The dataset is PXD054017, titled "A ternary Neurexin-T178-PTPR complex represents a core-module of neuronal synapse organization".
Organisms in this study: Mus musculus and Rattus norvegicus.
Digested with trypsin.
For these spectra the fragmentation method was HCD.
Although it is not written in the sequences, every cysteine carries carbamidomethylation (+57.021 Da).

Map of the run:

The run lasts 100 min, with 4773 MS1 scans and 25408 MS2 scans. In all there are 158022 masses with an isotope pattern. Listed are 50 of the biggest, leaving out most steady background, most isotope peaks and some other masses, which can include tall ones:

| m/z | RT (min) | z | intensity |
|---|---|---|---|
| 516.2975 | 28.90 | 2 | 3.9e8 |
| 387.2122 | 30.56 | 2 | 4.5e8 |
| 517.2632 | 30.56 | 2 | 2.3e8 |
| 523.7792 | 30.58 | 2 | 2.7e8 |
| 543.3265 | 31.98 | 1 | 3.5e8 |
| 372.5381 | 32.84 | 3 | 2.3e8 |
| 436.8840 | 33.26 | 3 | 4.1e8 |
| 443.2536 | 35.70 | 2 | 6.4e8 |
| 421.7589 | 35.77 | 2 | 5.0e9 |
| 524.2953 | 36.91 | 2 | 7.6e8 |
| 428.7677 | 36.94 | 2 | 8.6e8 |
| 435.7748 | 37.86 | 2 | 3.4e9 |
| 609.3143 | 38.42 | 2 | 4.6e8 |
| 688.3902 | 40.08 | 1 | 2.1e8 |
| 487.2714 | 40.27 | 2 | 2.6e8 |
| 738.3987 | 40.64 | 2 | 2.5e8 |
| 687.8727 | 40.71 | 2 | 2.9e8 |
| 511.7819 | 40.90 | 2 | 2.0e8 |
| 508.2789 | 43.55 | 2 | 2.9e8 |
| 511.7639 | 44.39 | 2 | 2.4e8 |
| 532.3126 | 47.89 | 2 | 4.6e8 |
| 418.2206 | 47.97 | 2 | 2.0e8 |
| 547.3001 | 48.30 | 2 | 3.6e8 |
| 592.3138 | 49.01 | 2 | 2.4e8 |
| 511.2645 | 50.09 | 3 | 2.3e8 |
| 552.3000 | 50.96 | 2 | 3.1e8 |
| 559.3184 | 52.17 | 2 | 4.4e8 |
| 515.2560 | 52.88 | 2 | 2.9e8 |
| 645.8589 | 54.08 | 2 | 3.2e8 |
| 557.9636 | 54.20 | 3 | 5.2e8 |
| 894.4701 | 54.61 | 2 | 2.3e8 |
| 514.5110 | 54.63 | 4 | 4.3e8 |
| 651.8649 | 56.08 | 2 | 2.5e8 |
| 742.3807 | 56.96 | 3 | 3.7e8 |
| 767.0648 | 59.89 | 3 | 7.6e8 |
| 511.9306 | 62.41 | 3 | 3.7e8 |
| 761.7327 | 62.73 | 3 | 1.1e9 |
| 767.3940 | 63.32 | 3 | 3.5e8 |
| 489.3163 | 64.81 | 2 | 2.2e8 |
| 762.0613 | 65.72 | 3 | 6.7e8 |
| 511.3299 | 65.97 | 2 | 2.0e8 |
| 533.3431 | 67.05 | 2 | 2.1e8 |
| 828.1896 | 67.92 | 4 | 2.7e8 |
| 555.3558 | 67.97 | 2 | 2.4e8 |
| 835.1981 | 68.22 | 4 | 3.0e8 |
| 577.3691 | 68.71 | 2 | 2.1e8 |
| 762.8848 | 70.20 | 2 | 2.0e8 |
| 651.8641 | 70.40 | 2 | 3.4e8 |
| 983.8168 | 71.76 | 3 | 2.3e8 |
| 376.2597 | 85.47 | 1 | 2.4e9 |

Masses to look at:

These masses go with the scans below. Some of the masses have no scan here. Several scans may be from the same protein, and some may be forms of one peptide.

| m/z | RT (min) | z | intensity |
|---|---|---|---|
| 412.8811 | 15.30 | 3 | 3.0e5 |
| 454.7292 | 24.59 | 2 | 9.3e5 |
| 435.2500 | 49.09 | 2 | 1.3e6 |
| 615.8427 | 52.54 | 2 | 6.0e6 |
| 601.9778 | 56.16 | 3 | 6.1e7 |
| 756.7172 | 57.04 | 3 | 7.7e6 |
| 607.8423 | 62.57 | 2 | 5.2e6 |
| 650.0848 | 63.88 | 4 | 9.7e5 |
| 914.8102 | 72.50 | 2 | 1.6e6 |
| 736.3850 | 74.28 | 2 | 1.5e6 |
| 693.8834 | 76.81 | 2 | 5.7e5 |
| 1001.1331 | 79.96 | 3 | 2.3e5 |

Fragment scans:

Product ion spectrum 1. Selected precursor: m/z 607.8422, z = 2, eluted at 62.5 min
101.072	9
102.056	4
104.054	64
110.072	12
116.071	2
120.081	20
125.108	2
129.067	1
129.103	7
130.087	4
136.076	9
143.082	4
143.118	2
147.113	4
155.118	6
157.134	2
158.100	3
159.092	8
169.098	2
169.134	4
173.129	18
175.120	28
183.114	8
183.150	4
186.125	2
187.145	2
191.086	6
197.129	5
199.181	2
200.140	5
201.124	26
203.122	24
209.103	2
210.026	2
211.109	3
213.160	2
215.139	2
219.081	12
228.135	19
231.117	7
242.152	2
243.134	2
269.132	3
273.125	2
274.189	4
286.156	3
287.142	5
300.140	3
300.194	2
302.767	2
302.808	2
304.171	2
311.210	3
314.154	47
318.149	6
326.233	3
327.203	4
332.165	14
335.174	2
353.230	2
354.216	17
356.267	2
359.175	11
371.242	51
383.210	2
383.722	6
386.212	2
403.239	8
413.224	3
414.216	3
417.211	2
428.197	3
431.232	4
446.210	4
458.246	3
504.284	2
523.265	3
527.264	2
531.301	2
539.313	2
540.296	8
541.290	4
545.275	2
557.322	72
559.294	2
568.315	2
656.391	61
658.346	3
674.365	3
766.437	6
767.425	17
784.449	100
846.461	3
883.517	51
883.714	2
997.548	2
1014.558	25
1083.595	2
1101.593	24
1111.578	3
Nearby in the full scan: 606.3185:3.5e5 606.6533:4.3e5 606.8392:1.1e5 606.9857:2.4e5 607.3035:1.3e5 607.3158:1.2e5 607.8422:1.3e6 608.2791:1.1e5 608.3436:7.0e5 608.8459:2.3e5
Peak assignments: 101.072: immonium Q | 104.054: immonium M | 159.092: immonium W | 169.134: internal-PV-CO | 173.129: a2 | 175.120: y1 | 183.114: b2-H2O | 191.086: internal-SM-CO | 197.129: internal-PV | 200.140: internal-VQ-CO | 201.124: b2 | 203.122: internal-MV-CO | 219.081: internal-SM | 228.135: internal-VQ | 231.117: internal-MV | 274.189: y2 | 286.156: internal-VW | 300.140: internal-SMV-H2O | 304.171: a3 | 314.154: b3-H2O | 318.149: internal-SMV | 327.203: internal-VQV | 332.165: b3 | 353.230: y3-H2O | 354.216: y3-NH3 | 359.175: internal-MVQ | 371.242: y3 | 383.210: internal-VWP | 403.239: a4 | 413.224: b4-H2O | 414.216: internal-QVW | 431.232: b4 | 446.210: internal-SMVQ | 458.246: internal-MVQV | 531.301: a5 | 539.313: y4-H2O | 540.296: y4-NH3 | 557.322: y4 | 559.294: b5 | 656.391: y5 | 767.425: y6-NH3 | 784.449: y6 | 883.517: y7 | 1014.558: y8 | 1101.593: y9
Candidate: LSMVQVWPVR (0.99)
Protein: V-type proton ATPase catalytic subunit A (Atp6v1a, A0A1W2Q641, Rattus norvegicus)

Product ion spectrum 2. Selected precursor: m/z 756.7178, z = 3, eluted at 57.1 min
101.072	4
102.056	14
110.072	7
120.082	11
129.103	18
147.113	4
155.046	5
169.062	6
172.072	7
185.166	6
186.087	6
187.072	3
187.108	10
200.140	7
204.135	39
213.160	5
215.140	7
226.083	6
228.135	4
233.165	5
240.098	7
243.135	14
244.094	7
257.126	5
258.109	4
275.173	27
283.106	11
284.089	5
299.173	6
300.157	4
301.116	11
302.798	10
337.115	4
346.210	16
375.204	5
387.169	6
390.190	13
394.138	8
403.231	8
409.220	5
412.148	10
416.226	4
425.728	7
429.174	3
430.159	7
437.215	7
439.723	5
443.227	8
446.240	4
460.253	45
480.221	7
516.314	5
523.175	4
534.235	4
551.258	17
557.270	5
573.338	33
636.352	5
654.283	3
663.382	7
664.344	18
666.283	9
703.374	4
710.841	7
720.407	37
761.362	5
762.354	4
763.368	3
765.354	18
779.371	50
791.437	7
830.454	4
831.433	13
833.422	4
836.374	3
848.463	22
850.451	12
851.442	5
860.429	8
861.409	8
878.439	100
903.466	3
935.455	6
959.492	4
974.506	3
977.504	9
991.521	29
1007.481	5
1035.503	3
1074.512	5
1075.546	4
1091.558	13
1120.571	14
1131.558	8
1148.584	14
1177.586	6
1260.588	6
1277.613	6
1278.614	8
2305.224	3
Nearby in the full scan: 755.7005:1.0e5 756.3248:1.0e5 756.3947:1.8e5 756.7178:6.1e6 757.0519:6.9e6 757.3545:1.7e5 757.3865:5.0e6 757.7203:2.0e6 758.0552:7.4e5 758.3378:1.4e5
Peak assignments: nothing assigned
Candidate: no peptide assigned

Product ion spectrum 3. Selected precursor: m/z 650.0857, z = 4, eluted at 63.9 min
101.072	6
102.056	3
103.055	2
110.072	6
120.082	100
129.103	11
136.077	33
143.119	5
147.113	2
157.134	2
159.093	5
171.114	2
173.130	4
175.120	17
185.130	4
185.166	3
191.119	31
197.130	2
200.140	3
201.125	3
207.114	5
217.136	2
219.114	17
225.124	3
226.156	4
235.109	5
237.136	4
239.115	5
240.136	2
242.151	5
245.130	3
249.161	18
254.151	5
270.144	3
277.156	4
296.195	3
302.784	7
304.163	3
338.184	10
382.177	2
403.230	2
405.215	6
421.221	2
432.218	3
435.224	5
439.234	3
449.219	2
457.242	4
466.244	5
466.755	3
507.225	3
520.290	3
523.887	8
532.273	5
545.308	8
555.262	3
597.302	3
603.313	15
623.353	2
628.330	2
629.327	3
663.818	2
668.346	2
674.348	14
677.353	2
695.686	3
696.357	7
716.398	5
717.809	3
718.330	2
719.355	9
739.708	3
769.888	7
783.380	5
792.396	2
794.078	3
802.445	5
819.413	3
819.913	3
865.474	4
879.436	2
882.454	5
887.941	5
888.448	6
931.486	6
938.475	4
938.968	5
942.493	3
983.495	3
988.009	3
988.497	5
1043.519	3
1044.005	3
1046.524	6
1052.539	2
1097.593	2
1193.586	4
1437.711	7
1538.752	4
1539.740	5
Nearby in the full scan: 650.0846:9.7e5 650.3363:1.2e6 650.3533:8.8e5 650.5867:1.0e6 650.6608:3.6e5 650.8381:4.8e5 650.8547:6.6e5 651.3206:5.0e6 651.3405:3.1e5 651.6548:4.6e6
Peak assignments: 101.072: immonium Q | 102.056: immonium E | 110.072: immonium H | 120.082: immonium F | 136.077: immonium Y | 173.130: internal-VT-CO | 175.120: y1 | 191.119: a2 | 201.125: internal-VT | 207.114: internal-AY-CO | 217.136: internal-PF-CO | 219.114: b2 | 235.109: internal-AY | 237.136: internal-HV | 239.115: internal-TH | 242.151: internal-IQ | 245.130: internal-PF | 249.161: internal-YI-CO | 277.156: internal-YI | 304.163: y2 | 338.184: internal-VTH | 382.177: b3 | 405.215: internal-YIQ | 432.218: y3 | 439.234: internal-THVT | 457.242: y7-H2O^2+ | 466.244: y7^2+ | 507.225: internal-PFFD | 545.308: y4 | 597.302: y9^2+ | 629.327: b11^2+ | 674.348: y5 | 719.355: y11^2+ | 769.888: y12^2+ | 802.445: y6 | 819.413: y13^2+ | 819.913: y13^2+ isotope | 879.436: y14-NH3^2+ | 887.941: y14^2+ | 888.448: y14^2+ isotope | 931.486: y7 | 938.475: y15^2+ | 942.493: b8-H2O | 988.009: y16^2+ | 1043.519: y17-NH3^2+ | 1046.524: y8 | 1193.586: y9 | 1437.711: y11 | 1538.752: y12
Candidate: FAYIQVTHVTPFFDEKELQER (0.99)
Protein: Dedicator of cytokinesis protein 9 (Dock9, Q8BIK4, Mus musculus)

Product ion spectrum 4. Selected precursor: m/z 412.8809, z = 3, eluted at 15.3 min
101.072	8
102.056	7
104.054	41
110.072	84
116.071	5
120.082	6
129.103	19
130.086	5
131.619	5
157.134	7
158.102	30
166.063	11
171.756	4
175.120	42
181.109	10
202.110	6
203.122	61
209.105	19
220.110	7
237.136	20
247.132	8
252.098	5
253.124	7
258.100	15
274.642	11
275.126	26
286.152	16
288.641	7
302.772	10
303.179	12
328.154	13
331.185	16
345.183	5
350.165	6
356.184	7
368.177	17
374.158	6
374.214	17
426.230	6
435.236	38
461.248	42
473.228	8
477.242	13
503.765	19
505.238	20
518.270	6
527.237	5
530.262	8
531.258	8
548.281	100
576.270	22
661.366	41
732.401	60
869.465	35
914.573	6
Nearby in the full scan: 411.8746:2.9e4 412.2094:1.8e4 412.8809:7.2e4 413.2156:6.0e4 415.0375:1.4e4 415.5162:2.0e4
Peak assignments: 101.072: immonium Q | 104.054: immonium M | 110.072: immonium H | 175.120: y1 | 181.109: internal-HA-CO | 203.122: a2 | 209.105: internal-HA | 237.136: internal-VH | 247.132: internal-HH-CO | 253.124: b4^2+ | 274.642: y5^2+ | 275.126: internal-HH | 286.152: y2-NH3 | 288.641: b5^2+ | 303.179: y2 | 331.185: y6^2+ | 345.183: b6^2+ | 350.165: b3-H2O | 368.177: b3 | 374.214: y3 | 426.230: y8-H2O^2+ | 435.236: y8^2+ | 461.248: y4 | 477.242: a4 | 503.765: y9^2+ | 505.238: b4 | 531.258: y5-NH3 | 548.281: y5 | 576.270: b5 | 661.366: y6 | 732.401: y7 | 869.465: y8
Candidate: MVHHALSSAQR (0.99)
Protein: Atlastin GTPase 2 (Atl2, A0A0G2JZY7, Rattus norvegicus)

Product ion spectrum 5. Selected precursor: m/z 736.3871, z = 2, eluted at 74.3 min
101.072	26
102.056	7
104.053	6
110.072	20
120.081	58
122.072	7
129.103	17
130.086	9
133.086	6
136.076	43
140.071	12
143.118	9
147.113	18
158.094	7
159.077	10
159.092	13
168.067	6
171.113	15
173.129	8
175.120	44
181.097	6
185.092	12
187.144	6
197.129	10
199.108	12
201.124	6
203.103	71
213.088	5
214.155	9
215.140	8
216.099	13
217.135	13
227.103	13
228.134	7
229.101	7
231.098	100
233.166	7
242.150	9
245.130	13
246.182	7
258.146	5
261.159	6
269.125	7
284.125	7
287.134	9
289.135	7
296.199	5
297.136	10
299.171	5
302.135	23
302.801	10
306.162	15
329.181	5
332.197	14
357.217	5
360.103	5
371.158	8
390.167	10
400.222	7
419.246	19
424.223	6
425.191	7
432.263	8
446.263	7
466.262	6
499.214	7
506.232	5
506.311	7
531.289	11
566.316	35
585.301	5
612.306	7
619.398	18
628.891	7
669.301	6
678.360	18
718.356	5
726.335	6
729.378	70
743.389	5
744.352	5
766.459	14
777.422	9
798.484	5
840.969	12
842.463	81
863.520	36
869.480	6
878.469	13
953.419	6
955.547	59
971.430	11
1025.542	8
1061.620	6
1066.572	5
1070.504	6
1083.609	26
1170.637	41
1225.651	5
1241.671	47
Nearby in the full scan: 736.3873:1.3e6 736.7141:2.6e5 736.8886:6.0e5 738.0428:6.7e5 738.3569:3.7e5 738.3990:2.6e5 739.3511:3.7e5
Peak assignments: 101.072: immonium Q | 102.056: immonium E | 104.053: immonium M | 120.081: immonium F | 136.076: immonium Y | 158.094: y1-NH3 | 159.077: internal-AS | 175.120: y1 | 203.103: a2 | 213.088: b2-H2O | 214.155: internal-QL-CO | 216.099: internal-SQ | 231.098: b2 | 233.166: internal-FL-CO | 242.150: internal-QL | 261.159: internal-FL | 269.125: internal-ASQ-H2O | 284.125: b3-H2O | 287.134: internal-ASQ | 289.135: y2-NH3 | 302.135: b3 | 306.162: y2 | 329.181: internal-SQL | 371.158: b4-H2O | 400.222: internal-ASQL | 419.246: y3 | 424.223: internal-LYF | 499.214: b5-H2O | 566.316: y4 | 612.306: b6-H2O | 729.378: y5 | 743.389: b7 | 842.463: y6 | 955.547: y7 | 1066.572: y8-NH3 | 1083.609: y8 | 1170.637: y9 | 1241.671: y10
Candidate: TEASQLLYFLMR (0.99)
Protein: Dedicator of cytokinesis protein 9 (Dock9, Q8BIK4, Mus musculus)

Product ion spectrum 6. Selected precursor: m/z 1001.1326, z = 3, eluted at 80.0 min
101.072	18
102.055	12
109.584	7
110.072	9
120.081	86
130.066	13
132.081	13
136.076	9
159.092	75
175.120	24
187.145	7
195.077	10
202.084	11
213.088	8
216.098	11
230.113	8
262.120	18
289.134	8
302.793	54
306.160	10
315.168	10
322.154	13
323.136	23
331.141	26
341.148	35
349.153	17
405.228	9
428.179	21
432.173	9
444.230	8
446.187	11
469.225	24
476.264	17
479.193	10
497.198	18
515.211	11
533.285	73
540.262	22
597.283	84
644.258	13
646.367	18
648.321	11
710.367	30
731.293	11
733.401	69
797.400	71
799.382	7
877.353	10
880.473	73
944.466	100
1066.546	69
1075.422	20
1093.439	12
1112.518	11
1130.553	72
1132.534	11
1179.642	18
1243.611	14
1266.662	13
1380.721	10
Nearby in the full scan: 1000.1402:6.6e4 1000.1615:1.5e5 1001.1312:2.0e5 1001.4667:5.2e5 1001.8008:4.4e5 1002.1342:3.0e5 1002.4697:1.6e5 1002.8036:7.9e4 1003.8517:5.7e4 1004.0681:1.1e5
Peak assignments: 101.072: immonium Q | 102.055: a1 | 120.081: immonium F | 159.092: immonium W | 175.120: y1 | 202.084: internal-NS | 213.088: b2-H2O | 216.098: internal-QS | 230.113: internal-TQ | 262.120: y4-NH3^2+ | 315.168: internal-NSL | 322.154: y2 | 331.141: internal-FNS-H2O | 341.148: b3-H2O | 349.153: internal-FNS | 405.228: y3-CH4SO | 428.179: b4-H2O | 432.173: internal-QSSE | 446.187: b4 | 469.225: y3 | 476.264: y4-CH4SO | 515.211: b5-H2O | 533.285: y5-CH4SO | 540.262: y4 | 597.283: y5 | 644.258: b6-H2O | 646.367: y6-CH4SO | 710.367: y6 | 731.293: b7-H2O | 733.401: y7-CH4SO | 797.400: y7 | 880.473: y8-CH4SO | 944.466: y8 | 1066.546: y9-CH4SO | 1075.422: b10-H2O | 1093.439: b10 | 1130.553: y9 | 1266.662: y11-CH4SO
Candidate: ETQSSESTNEFGIFNSLWFSLGAFM[Oxidation]R (0.90)
Protein: Glutamate receptor (Gria2, Q4LG64, Mus musculus)

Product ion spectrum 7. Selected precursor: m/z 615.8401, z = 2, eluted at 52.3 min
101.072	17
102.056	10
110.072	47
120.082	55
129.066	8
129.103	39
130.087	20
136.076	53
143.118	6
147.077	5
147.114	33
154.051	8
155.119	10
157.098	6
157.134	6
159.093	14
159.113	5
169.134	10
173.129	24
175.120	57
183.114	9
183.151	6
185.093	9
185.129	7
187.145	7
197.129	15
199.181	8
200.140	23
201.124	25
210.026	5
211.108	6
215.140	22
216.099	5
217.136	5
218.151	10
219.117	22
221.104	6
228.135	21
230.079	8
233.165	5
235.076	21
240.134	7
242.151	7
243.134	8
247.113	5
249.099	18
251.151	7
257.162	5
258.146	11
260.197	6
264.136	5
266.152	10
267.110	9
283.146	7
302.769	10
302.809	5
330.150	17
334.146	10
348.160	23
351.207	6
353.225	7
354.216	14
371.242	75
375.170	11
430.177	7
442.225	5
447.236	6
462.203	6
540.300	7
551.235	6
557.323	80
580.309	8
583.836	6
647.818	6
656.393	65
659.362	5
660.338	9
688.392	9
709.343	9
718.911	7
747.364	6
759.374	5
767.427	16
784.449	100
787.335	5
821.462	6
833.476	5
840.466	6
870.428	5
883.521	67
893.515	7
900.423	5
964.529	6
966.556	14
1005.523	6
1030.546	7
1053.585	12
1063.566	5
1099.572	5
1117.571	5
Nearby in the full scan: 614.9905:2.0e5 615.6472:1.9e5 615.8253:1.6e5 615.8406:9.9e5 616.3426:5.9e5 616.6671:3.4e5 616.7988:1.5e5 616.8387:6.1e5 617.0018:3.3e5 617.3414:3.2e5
Compared with scan 1, the neutral mass is about 16.00 Da heavier. Shared peaks include scan 1's b2, y1, y3, y4, y5, y6 and y7. Shifted by that mass: scan 1's b3 to 348.160, b4 to 447.236, y8 to 1030.546.
Peak assignments: 101.072: immonium Q | 159.093: immonium W | 169.134: internal-PV-CO | 173.129: a2 | 175.120: y1 | 183.114: b2-H2O | 197.129: internal-PV | 200.140: internal-VQ-CO | 201.124: b2 | 219.117: internal-M[Oxidation]V-CO | 228.135: internal-VQ | 235.076: internal-SM[Oxidation] | 247.113: internal-M[Oxidation]V | 257.162: y2-NH3 | 330.150: b3-H2O | 334.146: internal-SM[Oxidation]V | 348.160: b3 | 354.216: y3-NH3 | 371.242: y3 | 375.170: internal-M[Oxidation]VQ | 447.236: b4 | 462.203: internal-SM[Oxidation]VQ | 540.300: y4-NH3 | 557.323: y4 | 583.836: p-CH4SO^2+ | 656.393: y5 | 767.427: y6-NH3 | 784.449: y6 | 883.521: y7 | 966.556: y8-CH4SO | 1030.546: y8 | 1053.585: y9-CH4SO | 1099.572: y9-H2O
Candidate: LSM[Oxidation]VQVWPVR (0.99)
Protein: V-type proton ATPase catalytic subunit A (Atp6v1a, A0A1W2Q641, Rattus norvegicus)

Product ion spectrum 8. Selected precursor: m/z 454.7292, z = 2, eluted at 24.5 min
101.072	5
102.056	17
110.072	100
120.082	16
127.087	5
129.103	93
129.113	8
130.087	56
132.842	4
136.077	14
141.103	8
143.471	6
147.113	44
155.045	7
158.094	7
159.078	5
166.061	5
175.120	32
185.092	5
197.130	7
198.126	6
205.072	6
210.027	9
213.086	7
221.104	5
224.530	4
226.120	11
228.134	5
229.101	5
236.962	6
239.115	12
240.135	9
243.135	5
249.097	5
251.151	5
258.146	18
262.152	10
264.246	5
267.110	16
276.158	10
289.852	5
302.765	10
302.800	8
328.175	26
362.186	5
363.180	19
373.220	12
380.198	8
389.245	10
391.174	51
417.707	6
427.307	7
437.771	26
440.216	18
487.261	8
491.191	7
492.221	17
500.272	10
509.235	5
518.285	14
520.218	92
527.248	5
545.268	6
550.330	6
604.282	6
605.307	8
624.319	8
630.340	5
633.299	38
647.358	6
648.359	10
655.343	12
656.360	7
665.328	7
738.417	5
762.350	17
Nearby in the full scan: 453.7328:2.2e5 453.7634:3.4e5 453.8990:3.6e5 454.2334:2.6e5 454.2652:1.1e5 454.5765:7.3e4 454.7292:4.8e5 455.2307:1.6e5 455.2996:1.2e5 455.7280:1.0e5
Peak assignments: 102.056: immonium E | 129.103: y1-H2O | 129.113: a1 | 130.087: y1-NH3 | 147.113: y1 | 258.146: y2-H2O | 276.158: y2 | 363.180: a3 | 389.245: y3 | 391.174: b3 | 500.272: y4-H2O | 518.285: y4 | 520.218: b4 | 605.307: y5 | 633.299: b5 | 762.350: b6
Candidate: RM[Oxidation]SELEK (0.95)
Protein: Filamin-A-interacting protein 1 (Filip1, Q9CS72, Mus musculus)

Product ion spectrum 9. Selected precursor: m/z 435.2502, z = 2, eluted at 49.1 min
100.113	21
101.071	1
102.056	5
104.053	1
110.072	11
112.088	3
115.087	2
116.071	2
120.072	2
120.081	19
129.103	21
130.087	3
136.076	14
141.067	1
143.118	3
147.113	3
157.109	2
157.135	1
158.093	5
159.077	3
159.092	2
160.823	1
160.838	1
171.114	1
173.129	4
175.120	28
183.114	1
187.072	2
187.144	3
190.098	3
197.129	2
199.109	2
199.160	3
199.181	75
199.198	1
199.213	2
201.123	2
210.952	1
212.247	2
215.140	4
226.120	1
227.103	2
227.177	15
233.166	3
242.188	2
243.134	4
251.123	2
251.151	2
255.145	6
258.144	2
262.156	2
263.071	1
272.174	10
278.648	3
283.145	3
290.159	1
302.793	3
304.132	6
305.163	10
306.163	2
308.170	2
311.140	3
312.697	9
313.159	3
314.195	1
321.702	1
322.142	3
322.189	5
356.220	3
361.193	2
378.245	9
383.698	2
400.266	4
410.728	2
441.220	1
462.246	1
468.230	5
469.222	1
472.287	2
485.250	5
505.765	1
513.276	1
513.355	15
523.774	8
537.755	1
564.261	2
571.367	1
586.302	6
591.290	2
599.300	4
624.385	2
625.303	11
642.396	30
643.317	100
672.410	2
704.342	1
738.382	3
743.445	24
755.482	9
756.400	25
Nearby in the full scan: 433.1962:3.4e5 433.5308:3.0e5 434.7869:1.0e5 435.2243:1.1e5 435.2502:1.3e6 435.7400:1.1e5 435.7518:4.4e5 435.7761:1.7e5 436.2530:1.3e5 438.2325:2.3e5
Peak assignments: 112.088: immonium R-NH3 | 120.081: immonium F | 136.076: immonium Y | 141.067: internal-GT-H2O | 143.118: internal-LG-CO | 157.109: y1-H2O | 158.093: y1-NH3 | 159.077: internal-GT | 171.114: internal-LG | 175.120: y1 | 199.181: a2 | 227.177: b2 | 283.145: internal-YF-CO | 304.132: internal-GTY-H2O | 305.163: y2-NH3 | 311.140: internal-YF | 313.159: y5-H2O^2+ | 322.142: internal-GTY | 322.189: y2 | 468.230: y3-NH3 | 485.250: y3 | 586.302: y4 | 643.317: y5 | 756.400: y6
Candidate: LLGTYFR (0.99)
Protein: Dedicator of cytokinesis protein 9 (Dock9, Q8BIK4, Mus musculus)

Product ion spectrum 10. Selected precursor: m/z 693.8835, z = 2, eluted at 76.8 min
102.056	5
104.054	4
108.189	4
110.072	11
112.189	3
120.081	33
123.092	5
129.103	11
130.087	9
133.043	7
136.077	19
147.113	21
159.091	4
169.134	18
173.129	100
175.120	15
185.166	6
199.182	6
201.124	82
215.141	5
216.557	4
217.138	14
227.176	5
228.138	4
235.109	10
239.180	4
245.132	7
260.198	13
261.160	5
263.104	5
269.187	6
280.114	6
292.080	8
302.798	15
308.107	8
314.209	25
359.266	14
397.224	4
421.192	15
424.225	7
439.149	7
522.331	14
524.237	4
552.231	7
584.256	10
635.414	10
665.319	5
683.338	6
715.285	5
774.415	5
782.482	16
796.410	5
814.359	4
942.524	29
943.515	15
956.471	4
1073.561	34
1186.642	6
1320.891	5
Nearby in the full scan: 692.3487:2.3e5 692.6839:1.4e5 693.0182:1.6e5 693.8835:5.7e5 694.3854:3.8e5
Peak assignments: 104.054: immonium M | 120.081: immonium F | 129.103: y1-H2O | 130.087: y1-NH3 | 133.043: immonium C(cam) | 136.077: immonium Y | 147.113: y1 | 173.129: a2 | 199.182: internal-LL-CO | 201.124: b2 | 217.138: internal-LM-CO | 227.176: internal-LL | 245.132: internal-LM | 260.198: y2 | 261.160: internal-FL | 280.114: internal-CF-CO | 292.080: internal-MC | 308.107: internal-CF | 314.209: b3 | 359.266: y3 | 421.192: internal-CFL | 424.225: internal-FLY | 439.149: internal-MCF | 522.331: y4 | 552.231: internal-LMCF | 584.256: internal-CFLY | 635.414: y5 | 782.482: y6 | 942.524: y7 | 1073.561: y8 | 1186.642: y9
Candidate: SLLMCFLYVLK (0.99)
Protein: Dedicator of cytokinesis protein 9 (Dock9, Q8BIK4, Mus musculus)

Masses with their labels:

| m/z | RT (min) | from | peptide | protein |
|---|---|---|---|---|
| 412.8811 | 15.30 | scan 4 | MVHHALSSAQR | Atl2 |
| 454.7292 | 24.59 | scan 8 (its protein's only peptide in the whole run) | RM[Oxidation]SELEK | Filip1 (rests on one peptide) |
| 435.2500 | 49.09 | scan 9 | LLGTYFR | Dock9 |
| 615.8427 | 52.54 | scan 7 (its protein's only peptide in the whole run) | LSM[Oxidation]VQVWPVR | Atp6v1a (rests on one peptide) |
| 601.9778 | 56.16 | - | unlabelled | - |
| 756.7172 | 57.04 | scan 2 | unlabelled | - |
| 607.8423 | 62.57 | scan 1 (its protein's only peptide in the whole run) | LSMVQVWPVR | Atp6v1a (rests on one peptide) |
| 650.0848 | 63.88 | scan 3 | FAYIQVTHVTPFFDEKELQER | Dock9 |
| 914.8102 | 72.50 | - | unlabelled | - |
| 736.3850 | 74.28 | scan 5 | TEASQLLYFLMR | Dock9 |
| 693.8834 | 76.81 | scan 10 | SLLMCFLYVLK | Dock9 |
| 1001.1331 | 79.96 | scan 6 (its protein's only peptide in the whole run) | ETQSSESTNEFGIFNSLWFSLGAFM[Oxidation]R | Gria2 (rests on one peptide) |

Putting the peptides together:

- Scans 3, 5, 9 and 10: 4 peptides of Dedicator of cytokinesis protein 9 (Dock9, Q8BIK4, Mus musculus). These scans cover residues 1311-1321, 1504-1515, 1764-1770 and 1849-1869 of its 2055 residues.